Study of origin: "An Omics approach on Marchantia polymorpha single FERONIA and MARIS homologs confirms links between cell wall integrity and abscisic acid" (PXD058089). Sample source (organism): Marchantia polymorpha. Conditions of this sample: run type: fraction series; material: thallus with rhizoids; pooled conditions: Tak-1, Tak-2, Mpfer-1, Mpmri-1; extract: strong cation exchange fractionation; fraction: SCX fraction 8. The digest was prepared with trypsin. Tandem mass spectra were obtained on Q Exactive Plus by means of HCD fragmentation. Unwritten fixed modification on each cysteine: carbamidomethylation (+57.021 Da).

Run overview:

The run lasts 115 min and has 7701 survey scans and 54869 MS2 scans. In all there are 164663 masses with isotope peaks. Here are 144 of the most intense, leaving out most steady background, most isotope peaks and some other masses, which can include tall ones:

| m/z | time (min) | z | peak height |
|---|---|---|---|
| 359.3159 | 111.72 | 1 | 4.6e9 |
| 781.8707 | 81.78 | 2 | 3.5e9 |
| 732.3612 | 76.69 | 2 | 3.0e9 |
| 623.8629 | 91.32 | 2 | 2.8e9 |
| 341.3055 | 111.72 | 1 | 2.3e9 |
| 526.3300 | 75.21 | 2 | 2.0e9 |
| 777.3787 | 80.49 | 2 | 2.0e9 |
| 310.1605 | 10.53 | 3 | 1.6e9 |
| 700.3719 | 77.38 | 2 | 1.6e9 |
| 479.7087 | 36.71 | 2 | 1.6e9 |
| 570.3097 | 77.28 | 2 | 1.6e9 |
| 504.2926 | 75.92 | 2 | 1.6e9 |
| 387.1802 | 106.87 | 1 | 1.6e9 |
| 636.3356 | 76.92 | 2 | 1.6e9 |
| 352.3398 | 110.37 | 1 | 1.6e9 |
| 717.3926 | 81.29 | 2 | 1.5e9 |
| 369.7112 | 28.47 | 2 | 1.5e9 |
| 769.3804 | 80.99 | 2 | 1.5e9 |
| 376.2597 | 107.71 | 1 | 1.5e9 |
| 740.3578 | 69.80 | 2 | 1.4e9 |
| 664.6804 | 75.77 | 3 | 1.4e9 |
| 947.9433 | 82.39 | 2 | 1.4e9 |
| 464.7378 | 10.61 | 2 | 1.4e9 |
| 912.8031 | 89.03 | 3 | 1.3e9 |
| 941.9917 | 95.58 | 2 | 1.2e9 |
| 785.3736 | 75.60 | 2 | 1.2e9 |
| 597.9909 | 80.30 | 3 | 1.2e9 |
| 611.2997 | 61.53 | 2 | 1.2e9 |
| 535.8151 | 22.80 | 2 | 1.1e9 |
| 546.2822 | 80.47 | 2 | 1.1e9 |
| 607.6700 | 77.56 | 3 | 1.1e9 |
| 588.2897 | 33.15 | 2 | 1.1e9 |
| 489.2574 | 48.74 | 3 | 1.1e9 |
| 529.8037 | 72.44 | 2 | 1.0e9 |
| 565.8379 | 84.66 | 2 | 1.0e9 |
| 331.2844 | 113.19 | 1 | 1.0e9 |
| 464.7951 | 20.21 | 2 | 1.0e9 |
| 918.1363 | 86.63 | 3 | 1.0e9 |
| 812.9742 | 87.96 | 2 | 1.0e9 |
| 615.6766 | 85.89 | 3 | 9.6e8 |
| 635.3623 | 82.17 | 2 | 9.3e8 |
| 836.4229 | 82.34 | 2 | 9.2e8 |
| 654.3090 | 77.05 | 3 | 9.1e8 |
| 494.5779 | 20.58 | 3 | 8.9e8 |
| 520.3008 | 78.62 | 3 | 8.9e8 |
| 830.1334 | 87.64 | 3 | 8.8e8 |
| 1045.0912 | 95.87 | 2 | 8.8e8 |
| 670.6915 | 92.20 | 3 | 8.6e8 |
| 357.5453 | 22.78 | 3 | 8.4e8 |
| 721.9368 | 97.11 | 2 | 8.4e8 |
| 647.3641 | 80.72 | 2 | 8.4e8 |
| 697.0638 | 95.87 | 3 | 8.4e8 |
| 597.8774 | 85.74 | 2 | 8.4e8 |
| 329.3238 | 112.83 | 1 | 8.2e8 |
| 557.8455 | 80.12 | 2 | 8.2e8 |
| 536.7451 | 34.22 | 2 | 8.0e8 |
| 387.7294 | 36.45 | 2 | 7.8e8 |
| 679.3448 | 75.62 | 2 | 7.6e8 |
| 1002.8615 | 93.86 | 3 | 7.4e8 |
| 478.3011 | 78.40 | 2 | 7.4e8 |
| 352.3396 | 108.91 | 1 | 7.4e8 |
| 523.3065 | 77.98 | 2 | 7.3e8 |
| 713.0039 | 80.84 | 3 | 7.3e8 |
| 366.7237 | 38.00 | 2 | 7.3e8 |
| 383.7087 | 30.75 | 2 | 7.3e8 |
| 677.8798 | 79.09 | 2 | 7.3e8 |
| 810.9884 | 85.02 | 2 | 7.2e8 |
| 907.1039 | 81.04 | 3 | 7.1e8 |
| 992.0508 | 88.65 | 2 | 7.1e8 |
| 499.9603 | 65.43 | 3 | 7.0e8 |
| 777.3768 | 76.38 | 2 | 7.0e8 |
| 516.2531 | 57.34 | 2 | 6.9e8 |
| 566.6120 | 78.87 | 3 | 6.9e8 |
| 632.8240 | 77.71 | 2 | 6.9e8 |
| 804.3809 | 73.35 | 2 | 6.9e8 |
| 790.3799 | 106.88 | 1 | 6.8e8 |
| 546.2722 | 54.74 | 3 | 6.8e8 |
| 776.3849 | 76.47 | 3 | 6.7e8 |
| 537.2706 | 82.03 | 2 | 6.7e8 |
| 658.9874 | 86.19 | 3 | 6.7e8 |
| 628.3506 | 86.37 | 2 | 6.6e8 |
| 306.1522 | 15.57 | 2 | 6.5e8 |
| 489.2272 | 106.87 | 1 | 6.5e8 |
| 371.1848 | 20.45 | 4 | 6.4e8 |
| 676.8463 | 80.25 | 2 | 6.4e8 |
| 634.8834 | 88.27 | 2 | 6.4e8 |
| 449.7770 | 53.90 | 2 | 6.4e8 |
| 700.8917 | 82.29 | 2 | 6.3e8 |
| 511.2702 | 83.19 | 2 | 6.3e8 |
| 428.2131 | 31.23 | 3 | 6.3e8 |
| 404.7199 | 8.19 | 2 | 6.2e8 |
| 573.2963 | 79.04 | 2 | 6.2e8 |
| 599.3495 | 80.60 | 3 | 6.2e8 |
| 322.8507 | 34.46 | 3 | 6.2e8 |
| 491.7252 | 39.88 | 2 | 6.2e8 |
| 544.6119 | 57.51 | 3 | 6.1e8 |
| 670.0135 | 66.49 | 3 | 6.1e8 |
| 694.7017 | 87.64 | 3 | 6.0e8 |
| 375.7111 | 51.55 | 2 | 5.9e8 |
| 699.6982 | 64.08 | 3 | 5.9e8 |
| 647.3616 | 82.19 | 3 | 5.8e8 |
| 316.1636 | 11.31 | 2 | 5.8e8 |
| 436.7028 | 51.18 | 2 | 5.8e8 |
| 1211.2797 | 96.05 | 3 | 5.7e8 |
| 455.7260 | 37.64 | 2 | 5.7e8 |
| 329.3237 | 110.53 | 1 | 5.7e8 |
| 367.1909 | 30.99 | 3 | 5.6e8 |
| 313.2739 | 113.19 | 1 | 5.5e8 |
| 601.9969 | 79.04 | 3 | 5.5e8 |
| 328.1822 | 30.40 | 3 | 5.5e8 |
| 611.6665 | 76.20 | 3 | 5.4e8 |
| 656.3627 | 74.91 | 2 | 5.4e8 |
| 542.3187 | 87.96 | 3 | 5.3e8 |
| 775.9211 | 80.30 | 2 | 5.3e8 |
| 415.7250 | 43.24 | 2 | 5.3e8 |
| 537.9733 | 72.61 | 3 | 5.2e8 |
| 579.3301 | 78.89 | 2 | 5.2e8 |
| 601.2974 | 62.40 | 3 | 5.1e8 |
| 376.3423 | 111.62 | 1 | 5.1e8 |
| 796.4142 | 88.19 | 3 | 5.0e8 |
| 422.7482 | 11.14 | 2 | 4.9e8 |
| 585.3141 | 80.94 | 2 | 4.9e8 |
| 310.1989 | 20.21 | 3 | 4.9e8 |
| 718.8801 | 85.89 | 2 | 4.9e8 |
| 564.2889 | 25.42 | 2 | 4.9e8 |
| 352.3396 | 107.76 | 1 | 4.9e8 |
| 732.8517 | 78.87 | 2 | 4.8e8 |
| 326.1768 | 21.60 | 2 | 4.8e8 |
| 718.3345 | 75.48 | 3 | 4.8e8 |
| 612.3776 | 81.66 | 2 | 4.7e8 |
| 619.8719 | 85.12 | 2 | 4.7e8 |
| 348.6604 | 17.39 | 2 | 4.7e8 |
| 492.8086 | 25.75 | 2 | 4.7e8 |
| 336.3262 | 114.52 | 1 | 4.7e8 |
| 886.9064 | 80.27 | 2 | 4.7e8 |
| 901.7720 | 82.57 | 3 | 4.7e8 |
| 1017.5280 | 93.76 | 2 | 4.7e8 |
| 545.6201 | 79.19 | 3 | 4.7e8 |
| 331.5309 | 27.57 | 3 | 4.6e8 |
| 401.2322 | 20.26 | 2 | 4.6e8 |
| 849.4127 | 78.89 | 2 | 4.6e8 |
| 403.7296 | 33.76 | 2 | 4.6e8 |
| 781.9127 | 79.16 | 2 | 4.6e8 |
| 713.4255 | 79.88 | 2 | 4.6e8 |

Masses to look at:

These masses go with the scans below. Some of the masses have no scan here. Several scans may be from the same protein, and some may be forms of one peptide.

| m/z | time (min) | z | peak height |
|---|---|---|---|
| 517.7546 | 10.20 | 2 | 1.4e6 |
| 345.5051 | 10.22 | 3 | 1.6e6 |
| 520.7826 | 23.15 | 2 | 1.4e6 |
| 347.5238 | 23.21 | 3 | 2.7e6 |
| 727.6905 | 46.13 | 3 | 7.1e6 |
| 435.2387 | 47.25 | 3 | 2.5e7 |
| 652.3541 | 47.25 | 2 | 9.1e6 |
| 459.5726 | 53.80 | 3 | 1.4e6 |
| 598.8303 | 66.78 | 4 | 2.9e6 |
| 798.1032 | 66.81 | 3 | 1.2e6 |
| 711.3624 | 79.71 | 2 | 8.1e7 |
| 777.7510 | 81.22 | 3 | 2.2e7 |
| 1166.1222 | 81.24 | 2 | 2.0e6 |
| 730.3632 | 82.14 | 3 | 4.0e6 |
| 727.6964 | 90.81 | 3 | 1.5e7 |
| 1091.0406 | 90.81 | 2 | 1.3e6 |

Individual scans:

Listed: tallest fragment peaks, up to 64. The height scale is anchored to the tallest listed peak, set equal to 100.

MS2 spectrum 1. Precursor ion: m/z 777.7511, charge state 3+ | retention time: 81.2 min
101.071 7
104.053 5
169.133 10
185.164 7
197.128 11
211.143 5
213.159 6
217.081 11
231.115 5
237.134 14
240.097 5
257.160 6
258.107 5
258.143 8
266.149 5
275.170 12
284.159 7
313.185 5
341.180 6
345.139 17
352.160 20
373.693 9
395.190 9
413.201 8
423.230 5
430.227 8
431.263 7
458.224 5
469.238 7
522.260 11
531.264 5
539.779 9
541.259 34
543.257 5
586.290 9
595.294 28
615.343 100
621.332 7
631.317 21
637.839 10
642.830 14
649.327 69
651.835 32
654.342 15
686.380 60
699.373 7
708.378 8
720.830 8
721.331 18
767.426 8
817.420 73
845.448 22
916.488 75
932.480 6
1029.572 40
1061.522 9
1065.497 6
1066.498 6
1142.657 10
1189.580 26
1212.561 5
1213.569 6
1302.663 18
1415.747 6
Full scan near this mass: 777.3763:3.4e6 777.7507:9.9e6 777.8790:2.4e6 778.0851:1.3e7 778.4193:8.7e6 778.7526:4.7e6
Putative IDs:
#1 VHDPSIPVSEQLIVMAPSGVQK: confident, 99%
What each peak is: {"101.071": "Imm-Q", "104.053": "Imm-M", "169.133": "internal-PV-28", "185.164": "internal-IV-28", "197.128": "internal-PV", "211.143": "internal-IP", "213.159": "internal-IV", "217.081": "internal-SE", "231.115": "internal-VM", "237.134": "b2", "240.097": "internal-EQ-18", "257.160": "y2-18", "258.107": "internal-EQ", "258.143": "y2-17", "266.149": "internal-PVS-18", "275.170": "y2", "284.159": "internal-PVS", "341.180": "internal-PSGV", "345.139": "internal-SEQ", "352.160": "b3", "373.693": "b7(2+)", "413.201": "internal-DPSI", "423.230": "b8(2+)", "431.263": "y4", "458.224": "internal-SEQL", "469.238": "internal-PSGVQ", "522.260": "b10-18(2+)", "531.264": "b10(2+)", "541.259": "internal-PVSEQ", "586.290": "b11-18(2+)", "595.294": "b11(2+)", "615.343": "y6", "621.332": "a6", "631.317": "b6-18", "642.830": "b12-18(2+)", "649.327": "b6", "651.835": "b12(2+)", "654.342": "internal-PVSEQL", "686.380": "y7", "699.373": "b13-18(2+)", "708.378": "b13(2+)", "817.420": "y8", "845.448": "b8", "916.488": "y9", "932.480": "b9", "1029.572": "y10", "1061.522": "b10", "1142.657": "y11", "1189.580": "b11", "1302.663": "b12", "1415.747": "b13"}

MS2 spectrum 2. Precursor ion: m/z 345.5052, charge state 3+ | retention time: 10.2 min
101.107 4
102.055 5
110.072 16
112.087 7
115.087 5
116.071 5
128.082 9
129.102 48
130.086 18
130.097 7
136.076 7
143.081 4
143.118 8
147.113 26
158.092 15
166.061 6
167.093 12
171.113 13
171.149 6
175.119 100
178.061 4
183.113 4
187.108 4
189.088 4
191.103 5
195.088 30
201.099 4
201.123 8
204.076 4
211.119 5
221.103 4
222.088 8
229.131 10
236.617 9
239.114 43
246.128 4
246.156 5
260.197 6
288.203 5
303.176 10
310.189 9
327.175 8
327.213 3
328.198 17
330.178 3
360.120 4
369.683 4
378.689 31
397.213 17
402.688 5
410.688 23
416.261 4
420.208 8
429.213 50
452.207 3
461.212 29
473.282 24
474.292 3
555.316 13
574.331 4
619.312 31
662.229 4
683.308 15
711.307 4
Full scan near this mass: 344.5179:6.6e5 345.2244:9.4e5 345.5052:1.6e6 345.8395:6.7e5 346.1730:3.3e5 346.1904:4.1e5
Putative IDs:
#1 ITHM[+15.9949]EM[+15.9949]IK: fairly confident, 85%
What each peak is: {"101.107": "Imm-K", "102.055": "Imm-E", "110.072": "Imm-H", "129.102": "y1-18", "130.086": "y1-17", "147.113": "y1", "260.197": "y2", "378.689": "y6-64(2+)", "410.688": "y6(2+)", "429.213": "y7-64(2+)", "452.207": "y7-18(2+)", "461.212": "y7(2+)", "619.312": "y5-64", "683.308": "y5"}

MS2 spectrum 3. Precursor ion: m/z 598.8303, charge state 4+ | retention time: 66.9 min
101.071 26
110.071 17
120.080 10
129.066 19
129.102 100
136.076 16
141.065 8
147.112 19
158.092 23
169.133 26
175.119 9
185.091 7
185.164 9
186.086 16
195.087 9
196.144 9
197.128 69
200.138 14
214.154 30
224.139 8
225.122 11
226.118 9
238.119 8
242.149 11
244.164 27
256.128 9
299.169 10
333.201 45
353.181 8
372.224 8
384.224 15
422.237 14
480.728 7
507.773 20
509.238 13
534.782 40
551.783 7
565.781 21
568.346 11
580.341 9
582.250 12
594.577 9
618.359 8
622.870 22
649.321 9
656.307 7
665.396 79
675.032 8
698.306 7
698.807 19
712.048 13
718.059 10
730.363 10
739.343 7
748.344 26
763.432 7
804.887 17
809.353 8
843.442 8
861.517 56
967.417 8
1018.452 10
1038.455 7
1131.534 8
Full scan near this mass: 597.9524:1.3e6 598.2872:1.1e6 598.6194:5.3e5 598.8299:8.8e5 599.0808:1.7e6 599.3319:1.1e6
Putative IDs:
#1 QIQDDLHQGLPSAKPVPPVGAPK: fairly confident, 90%
What each peak is: {"101.071": "a1", "110.071": "Imm-H", "129.066": "internal-GA", "129.102": "y1-18", "147.112": "y1", "158.092": "internal-QG-28", "169.133": "internal-PV-28", "185.091": "internal-PS", "186.086": "internal-QG", "197.128": "internal-PV", "200.138": "internal-AK", "214.154": "a2", "224.139": "b2-18", "225.122": "b2-17", "226.118": "internal-GAP", "238.119": "internal-PSA-18", "242.149": "b2", "244.164": "y2", "256.128": "internal-PSA", "299.169": "internal-QGL", "333.201": "y7(2+)", "353.181": "b3-17", "372.224": "y4", "384.224": "internal-PSAK", "422.237": "internal-PPVGA", "480.728": "b8-18(2+)", "509.238": "b9-18(2+)", "565.781": "b10-18(2+)", "568.346": "y6", "580.341": "internal-PSAKPV", "582.250": "b5-18", "594.577": "parent-17(4+)", "622.870": "y13(2+)", "665.396": "y7", "675.032": "y20(3+)", "763.432": "y16-17(2+)", "861.517": "y9", "1018.452": "b9-17", "1131.534": "b10-17"}

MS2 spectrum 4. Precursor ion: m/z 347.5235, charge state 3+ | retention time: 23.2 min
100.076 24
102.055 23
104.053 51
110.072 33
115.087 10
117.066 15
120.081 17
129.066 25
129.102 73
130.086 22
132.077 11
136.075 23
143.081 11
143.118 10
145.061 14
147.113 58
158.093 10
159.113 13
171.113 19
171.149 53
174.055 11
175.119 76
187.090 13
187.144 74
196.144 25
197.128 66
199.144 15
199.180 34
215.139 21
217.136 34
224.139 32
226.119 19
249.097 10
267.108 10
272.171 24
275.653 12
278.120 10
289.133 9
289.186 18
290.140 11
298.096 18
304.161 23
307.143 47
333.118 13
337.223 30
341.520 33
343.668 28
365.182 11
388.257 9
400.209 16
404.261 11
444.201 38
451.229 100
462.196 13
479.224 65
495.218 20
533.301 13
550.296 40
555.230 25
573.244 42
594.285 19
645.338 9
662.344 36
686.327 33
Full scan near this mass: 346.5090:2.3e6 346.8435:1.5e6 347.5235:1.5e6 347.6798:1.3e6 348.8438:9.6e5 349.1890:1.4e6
Putative IDs:
#1 QIIIEHCK: confident, 99%
What each peak is: {"102.055": "Imm-E", "110.072": "Imm-H", "129.102": "y1-18", "130.086": "y1-17", "147.113": "y1", "224.139": "b2-18", "278.120": "y4-18(2+)", "289.133": "y2-18", "307.143": "y2", "337.223": "b3-18", "341.520": "parent-18(3+)", "343.668": "y5(2+)", "400.209": "y6(2+)", "444.201": "y3", "555.230": "y4-18", "573.244": "y4", "686.327": "y5"}

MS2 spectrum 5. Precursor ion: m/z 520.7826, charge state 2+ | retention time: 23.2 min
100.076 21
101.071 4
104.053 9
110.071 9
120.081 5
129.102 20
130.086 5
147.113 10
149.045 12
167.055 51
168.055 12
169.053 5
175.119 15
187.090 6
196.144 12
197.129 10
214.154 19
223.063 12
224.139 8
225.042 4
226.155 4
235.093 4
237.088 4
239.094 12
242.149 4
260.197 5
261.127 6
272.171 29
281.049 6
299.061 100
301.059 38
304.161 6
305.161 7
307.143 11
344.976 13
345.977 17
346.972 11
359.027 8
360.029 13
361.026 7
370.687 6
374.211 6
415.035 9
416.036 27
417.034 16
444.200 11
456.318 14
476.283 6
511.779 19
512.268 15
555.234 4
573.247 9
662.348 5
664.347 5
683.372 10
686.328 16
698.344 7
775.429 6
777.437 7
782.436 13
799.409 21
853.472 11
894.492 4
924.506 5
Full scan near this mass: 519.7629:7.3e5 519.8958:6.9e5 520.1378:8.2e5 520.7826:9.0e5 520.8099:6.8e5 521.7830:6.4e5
The same neutral mass as scan 4, at another charge and at about the same time. Shared peaks include scan 4's y1, y2, y3, y4 and y5.
Putative IDs:
#1 QIIIEHCK: confident, 99%
What each peak is: {"101.071": "a1", "110.071": "Imm-H", "129.102": "y1-18", "130.086": "y1-17", "147.113": "y1", "214.154": "a2", "224.139": "b2-18", "242.149": "b2", "307.143": "y2", "444.200": "y3", "511.779": "parent-18(2+)", "512.268": "parent-17(2+)", "555.234": "y4-18", "573.247": "y4", "686.328": "y5", "799.409": "y6", "894.492": "y7-18"}

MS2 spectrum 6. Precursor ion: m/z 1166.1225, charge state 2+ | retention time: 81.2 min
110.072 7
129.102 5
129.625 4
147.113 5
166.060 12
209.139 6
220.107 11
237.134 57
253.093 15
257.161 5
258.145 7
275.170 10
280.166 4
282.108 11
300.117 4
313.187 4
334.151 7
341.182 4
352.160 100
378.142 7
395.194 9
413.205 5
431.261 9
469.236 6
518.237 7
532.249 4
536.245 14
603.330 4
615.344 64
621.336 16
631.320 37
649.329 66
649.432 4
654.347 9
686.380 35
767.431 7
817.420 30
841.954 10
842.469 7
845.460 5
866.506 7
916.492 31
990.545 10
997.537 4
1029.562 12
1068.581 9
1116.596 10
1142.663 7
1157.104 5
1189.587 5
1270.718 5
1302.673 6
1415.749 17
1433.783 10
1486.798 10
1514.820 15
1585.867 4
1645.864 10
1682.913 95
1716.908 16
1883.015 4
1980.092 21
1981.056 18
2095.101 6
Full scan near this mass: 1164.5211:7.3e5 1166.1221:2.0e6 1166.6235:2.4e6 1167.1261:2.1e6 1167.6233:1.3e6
Same neutral mass as scan 1, at another charge and at about the same time. Shared peaks include that scan's y2, y4, y6, y7, y8, y9, y10 and y11.
Putative IDs:
#1 VHDPSIPVSEQLIVMAPSGVQK: confident, 99%
What each peak is: {"110.072": "Imm-H", "129.102": "y1-18", "147.113": "y1", "209.139": "a2", "237.134": "b2", "253.093": "internal-HD", "257.161": "y2-18", "258.145": "y2-17", "275.170": "y2", "282.108": "internal-DPS-18", "300.117": "internal-DPS", "334.151": "b3-18", "341.182": "internal-PSGV", "352.160": "b3", "413.205": "internal-DPSI", "431.261": "y4", "469.236": "internal-PSGVQ", "518.237": "b5-18", "536.245": "b5", "615.344": "y6", "621.336": "a6", "631.320": "b6-18", "649.329": "b6", "654.347": "internal-PVSEQL", "686.380": "y7", "817.420": "y8", "841.954": "y16(2+)", "845.460": "b8", "916.492": "y9", "990.545": "y19(2+)", "1029.562": "y10", "1116.596": "y21(2+)", "1142.663": "y11", "1157.104": "parent-18(2+)", "1189.587": "b11", "1270.718": "y12", "1302.673": "b12", "1415.749": "b13", "1486.798": "y14", "1514.820": "b14", "1585.867": "y15", "1645.864": "b15", "1682.913": "y16", "1716.908": "b16", "1883.015": "y18", "1980.092": "y19", "2095.101": "y20"}

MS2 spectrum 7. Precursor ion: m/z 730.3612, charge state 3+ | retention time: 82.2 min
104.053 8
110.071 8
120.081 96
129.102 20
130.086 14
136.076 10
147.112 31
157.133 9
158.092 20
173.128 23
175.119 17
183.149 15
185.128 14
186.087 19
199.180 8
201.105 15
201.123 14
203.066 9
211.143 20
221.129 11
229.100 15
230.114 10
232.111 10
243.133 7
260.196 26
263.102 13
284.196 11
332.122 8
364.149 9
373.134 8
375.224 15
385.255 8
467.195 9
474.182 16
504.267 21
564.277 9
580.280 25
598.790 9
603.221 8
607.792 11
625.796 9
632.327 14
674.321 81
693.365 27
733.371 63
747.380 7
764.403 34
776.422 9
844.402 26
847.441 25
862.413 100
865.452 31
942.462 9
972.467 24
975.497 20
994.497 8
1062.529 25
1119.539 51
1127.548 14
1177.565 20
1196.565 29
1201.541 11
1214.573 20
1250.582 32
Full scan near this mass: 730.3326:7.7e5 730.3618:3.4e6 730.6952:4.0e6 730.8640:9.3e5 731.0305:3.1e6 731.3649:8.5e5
Putative IDs:
#1 NAGSHLLATFDSIETQEDIK: confident, 99%
What each peak is: {"110.071": "Imm-H", "120.081": "Imm-F", "129.102": "y1-18", "130.086": "y1-17", "147.112": "y1", "157.133": "internal-LA-28", "158.092": "a2", "173.128": "internal-SI-28", "185.128": "internal-LA", "186.087": "b2", "201.123": "internal-SI", "203.066": "internal-DS", "230.114": "internal-TQ", "243.133": "internal-IE", "260.196": "y2", "263.102": "internal-FD", "364.149": "internal-TFD", "373.134": "internal-QED", "375.224": "y3", "467.195": "b5", "474.182": "internal-TQED", "504.267": "y4", "564.277": "b11(2+)", "580.280": "b6", "598.790": "b12-18(2+)", "607.792": "b12(2+)", "632.327": "y5", "693.365": "b7", "733.371": "y6", "747.380": "b8-17", "764.403": "b8", "844.402": "y7-18", "847.441": "b9-18", "862.413": "y7", "865.452": "b9", "975.497": "y8", "1062.529": "y9", "1127.548": "b11", "1177.565": "y10", "1196.565": "b12-18", "1214.573": "b12"}

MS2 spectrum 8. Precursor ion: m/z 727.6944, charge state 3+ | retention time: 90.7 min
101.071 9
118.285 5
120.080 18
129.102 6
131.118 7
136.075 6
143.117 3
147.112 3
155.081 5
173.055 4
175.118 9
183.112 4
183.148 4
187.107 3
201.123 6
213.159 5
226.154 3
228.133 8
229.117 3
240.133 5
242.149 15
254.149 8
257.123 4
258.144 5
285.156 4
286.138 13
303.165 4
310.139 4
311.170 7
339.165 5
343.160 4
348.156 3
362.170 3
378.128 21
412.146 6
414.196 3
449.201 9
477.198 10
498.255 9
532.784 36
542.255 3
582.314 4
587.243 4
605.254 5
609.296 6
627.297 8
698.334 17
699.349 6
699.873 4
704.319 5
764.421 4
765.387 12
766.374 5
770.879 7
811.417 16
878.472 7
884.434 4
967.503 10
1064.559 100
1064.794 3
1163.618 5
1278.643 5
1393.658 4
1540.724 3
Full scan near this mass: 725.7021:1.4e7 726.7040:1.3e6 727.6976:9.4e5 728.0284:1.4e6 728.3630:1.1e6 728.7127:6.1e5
Putative IDs:
#1 GDLQGAVFDDVPGVLAEWHR: confident, 99%
What each peak is: {"101.071": "Imm-Q", "120.080": "Imm-F", "155.081": "internal-PG", "173.055": "b2", "175.118": "y1", "201.123": "internal-DL-28", "213.159": "internal-VL", "228.133": "internal-GAV", "229.117": "internal-DL", "242.149": "internal-LQ", "254.149": "internal-VPG", "257.123": "internal-QGA", "258.144": "a3", "286.138": "b3", "362.170": "internal-VFD", "378.128": "internal-FDD", "414.196": "b4", "477.198": "internal-VFDD", "498.255": "y3", "532.784": "y9(2+)", "542.255": "b6", "582.314": "y10(2+)", "627.297": "y4", "698.334": "y5", "770.879": "y13(2+)", "811.417": "y6", "884.434": "y16(2+)", "967.503": "y8", "1064.559": "y9", "1163.618": "y10", "1278.643": "y11"}

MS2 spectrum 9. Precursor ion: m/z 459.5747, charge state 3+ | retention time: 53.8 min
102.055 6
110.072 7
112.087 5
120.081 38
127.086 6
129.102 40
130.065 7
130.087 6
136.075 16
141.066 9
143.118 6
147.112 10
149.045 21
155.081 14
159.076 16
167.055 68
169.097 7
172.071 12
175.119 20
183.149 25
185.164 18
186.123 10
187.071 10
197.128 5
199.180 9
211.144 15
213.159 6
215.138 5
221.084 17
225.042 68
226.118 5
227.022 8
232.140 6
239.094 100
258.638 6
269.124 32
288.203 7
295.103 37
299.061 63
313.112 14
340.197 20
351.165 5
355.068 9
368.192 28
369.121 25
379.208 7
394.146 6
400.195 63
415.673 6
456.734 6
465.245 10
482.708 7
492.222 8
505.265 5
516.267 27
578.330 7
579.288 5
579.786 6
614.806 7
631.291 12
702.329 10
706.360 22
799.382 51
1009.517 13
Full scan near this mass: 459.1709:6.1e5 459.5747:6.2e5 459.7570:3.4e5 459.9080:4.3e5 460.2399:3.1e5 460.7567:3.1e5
Putative IDs:
#1 PGNVPLPADHGFR: confident, 99%
What each peak is: {"110.072": "Imm-H", "112.087": "Imm-R-17", "120.081": "Imm-F", "127.086": "a2", "155.081": "b2", "175.119": "y1", "258.638": "y4(2+)", "269.124": "b3", "340.197": "a4", "351.165": "b4-17", "368.192": "b4", "379.208": "y3", "400.195": "y7(2+)", "456.734": "y8(2+)", "465.245": "b5", "505.265": "y9(2+)", "516.267": "y4", "578.330": "b6", "631.291": "y5", "702.329": "y6", "799.382": "y7", "1009.517": "y9"}

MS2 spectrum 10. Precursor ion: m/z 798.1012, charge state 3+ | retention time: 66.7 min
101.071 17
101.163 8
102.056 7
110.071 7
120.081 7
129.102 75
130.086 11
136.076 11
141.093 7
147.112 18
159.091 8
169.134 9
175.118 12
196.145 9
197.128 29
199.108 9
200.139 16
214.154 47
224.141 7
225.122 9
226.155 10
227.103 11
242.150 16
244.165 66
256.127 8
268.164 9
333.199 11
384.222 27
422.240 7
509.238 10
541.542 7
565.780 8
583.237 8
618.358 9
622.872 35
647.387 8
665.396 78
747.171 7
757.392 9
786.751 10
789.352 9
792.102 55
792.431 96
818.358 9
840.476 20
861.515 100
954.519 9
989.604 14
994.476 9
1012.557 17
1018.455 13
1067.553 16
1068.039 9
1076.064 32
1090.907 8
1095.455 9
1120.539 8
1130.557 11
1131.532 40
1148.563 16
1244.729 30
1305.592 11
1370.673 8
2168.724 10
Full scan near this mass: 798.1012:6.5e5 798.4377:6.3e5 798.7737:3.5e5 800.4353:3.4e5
Same neutral mass as scan 3, in a different charge state and at about the same time. The peaks in common include scan 3's b2, y1, y2, y7, y7(2+), y9 and y13(2+).
Putative IDs:
#1 QIQDDLHQGLPSAKPVPPVGAPK: fairly confident, 90%
What each peak is: {"101.071": "a1", "110.071": "Imm-H", "129.102": "y1-18", "130.086": "y1-17", "147.112": "y1", "169.134": "internal-PV-28", "197.128": "internal-PV", "200.139": "internal-AK", "214.154": "a2", "224.141": "b2-18", "225.122": "b2-17", "226.155": "y2-18", "242.150": "b2", "244.165": "y2", "256.127": "internal-PSA", "268.164": "internal-GLP", "333.199": "y7(2+)", "384.222": "internal-PSAK", "422.240": "internal-PPVGA", "509.238": "b9-18(2+)", "565.780": "b10-18(2+)", "583.237": "b5-17", "622.872": "y13(2+)", "665.396": "y7", "757.392": "b14-18(2+)", "792.102": "parent-18(3+)", "792.431": "parent-17(3+)", "840.476": "y17(2+)", "861.515": "y9", "954.519": "y19(2+)", "989.604": "y10", "1018.455": "b9-17", "1067.553": "y21-17(2+)", "1076.064": "y21(2+)", "1130.557": "b10-18", "1131.532": "b10-17", "1148.563": "b10", "1244.729": "y13"}

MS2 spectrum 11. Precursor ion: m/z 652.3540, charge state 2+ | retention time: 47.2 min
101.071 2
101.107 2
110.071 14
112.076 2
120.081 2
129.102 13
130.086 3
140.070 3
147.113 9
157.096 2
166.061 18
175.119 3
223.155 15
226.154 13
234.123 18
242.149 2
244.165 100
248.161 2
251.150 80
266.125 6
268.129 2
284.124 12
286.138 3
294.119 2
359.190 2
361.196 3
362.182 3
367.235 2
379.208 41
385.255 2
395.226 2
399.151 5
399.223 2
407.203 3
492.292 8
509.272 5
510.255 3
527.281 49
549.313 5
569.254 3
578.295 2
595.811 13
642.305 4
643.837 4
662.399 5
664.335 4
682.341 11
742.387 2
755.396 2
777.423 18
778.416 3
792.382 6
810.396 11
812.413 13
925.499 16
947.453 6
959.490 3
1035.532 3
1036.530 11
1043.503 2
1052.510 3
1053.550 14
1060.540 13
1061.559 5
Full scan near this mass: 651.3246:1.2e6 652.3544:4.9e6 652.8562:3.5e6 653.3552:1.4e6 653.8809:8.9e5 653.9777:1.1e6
Putative IDs:
#1 LHQLGLDPADPK: confident, 99%
What each peak is: {"101.071": "Imm-Q", "101.107": "Imm-K", "110.071": "Imm-H", "129.102": "y1-18", "130.086": "y1-17", "147.113": "y1", "223.155": "a2", "226.154": "y2-18", "242.149": "internal-QL", "244.165": "y2", "251.150": "b2", "266.125": "internal-HQ", "284.124": "internal-DPA", "286.138": "internal-GLD", "359.190": "y3", "361.196": "b3-18", "362.182": "b3-17", "379.208": "b3", "399.151": "internal-DPAD", "399.223": "internal-LGLD", "492.292": "b4", "509.272": "y5-18", "510.255": "y5-17", "527.281": "y5", "549.313": "b5", "595.811": "y11(2+)", "642.305": "y6", "643.837": "parent-17(2+)", "662.399": "b6", "755.396": "y7", "777.423": "b7", "812.413": "y8", "925.499": "y9", "1036.530": "y10-17", "1053.550": "y10", "1060.540": "b10"}

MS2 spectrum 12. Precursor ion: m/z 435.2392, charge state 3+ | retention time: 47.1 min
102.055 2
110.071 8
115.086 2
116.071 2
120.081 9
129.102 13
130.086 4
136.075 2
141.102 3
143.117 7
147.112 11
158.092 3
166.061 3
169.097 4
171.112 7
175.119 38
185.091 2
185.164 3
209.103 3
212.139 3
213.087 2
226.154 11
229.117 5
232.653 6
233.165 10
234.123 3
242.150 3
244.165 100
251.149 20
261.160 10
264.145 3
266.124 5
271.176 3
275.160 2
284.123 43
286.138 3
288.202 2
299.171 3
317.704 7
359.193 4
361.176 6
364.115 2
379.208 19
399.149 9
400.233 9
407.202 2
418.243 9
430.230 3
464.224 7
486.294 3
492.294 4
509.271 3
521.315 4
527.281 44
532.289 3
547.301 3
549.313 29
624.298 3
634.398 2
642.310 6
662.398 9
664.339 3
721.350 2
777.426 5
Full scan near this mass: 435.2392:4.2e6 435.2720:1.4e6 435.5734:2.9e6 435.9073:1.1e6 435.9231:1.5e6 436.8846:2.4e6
The same neutral mass as scan 11, at another charge and at about the same time. The peaks in common include that scan's b5, b6, b7, y1, y2, y3, y5 and y6.
Putative IDs:
#1 LHQLGLDPADPK: confident, 99%
What each peak is: {"110.071": "Imm-H", "129.102": "y1-18", "130.086": "y1-17", "141.102": "internal-PA-28", "143.117": "internal-LG-28", "147.112": "y1", "169.097": "internal-PA", "171.112": "internal-LG", "185.091": "internal-DP-28", "213.087": "internal-DP", "226.154": "y2-18", "229.117": "internal-LD", "242.150": "internal-QL", "244.165": "y2", "251.149": "b2", "264.145": "y5(2+)", "266.124": "internal-HQ", "275.160": "b5(2+)", "284.123": "internal-DPA", "286.138": "internal-GLD", "299.171": "internal-QLG", "359.193": "y3", "379.208": "b3", "399.149": "internal-DPAD", "430.230": "y4", "492.294": "b4", "509.271": "y5-18", "521.315": "a5", "527.281": "y5", "532.289": "b5-17", "549.313": "b5", "624.298": "y6-18", "642.310": "y6", "662.398": "b6", "777.426": "b7"}

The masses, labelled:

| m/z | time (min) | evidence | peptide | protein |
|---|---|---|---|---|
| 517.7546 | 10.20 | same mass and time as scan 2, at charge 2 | ITHM[+15.9949]EM[+15.9949]IK | Probable bifunctional methylthioribulose-1-phosphate dehydratase/enolase-phosphatase E1 (A0A176VPS0) |
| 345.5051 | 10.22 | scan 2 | ITHM[+15.9949]EM[+15.9949]IK | Probable bifunctional methylthioribulose-1-phosphate dehydratase/enolase-phosphatase E1 (A0A176VPS0) |
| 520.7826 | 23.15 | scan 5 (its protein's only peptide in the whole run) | QIIIEHCK | Selenoprotein H (A0A176VHG2) (rests on one peptide) |
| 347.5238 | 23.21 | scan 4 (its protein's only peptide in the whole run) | QIIIEHCK | Selenoprotein H (A0A176VHG2) (rests on one peptide) |
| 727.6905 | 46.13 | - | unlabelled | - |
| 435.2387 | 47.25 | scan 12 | LHQLGLDPADPK | Probable bifunctional methylthioribulose-1-phosphate dehydratase/enolase-phosphatase E1 (A0A176VPS0) |
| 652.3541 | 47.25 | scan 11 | LHQLGLDPADPK | Probable bifunctional methylthioribulose-1-phosphate dehydratase/enolase-phosphatase E1 (A0A176VPS0) |
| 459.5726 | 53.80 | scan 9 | PGNVPLPADHGFR | Probable bifunctional methylthioribulose-1-phosphate dehydratase/enolase-phosphatase E1 (A0A176VPS0) |
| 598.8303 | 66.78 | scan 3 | QIQDDLHQGLPSAKPVPPVGAPK | Probable bifunctional methylthioribulose-1-phosphate dehydratase/enolase-phosphatase E1 (A0A176VPS0) |
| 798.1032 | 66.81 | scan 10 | QIQDDLHQGLPSAKPVPPVGAPK | Probable bifunctional methylthioribulose-1-phosphate dehydratase/enolase-phosphatase E1 (A0A176VPS0) |
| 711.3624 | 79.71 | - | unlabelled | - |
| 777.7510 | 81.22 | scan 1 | VHDPSIPVSEQLIVMAPSGVQK | Probable bifunctional methylthioribulose-1-phosphate dehydratase/enolase-phosphatase E1 (A0A176VPS0) |
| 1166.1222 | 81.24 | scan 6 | VHDPSIPVSEQLIVMAPSGVQK | Probable bifunctional methylthioribulose-1-phosphate dehydratase/enolase-phosphatase E1 (A0A176VPS0) |
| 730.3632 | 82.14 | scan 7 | NAGSHLLATFDSIETQEDIK | Probable bifunctional methylthioribulose-1-phosphate dehydratase/enolase-phosphatase E1 (A0A176VPS0) |
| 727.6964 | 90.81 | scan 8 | GDLQGAVFDDVPGVLAEWHR | Probable bifunctional methylthioribulose-1-phosphate dehydratase/enolase-phosphatase E1 (A0A176VPS0) |
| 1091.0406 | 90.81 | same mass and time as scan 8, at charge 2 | GDLQGAVFDDVPGVLAEWHR | Probable bifunctional methylthioribulose-1-phosphate dehydratase/enolase-phosphatase E1 (A0A176VPS0) |

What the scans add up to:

- Scans 1, 2, 3, 6, 7, 8, 9, 10, 11 and 12: 7 peptides of Probable bifunctional methylthioribulose-1-phosphate dehydratase/enolase-phosphatase E1 (AXG93_531s1200, A0A176VPS0). These scans cover residues 47-68, 143-150, 226-237, 297-316, 321-343, 382-401 and 538-550 of its 558 residues.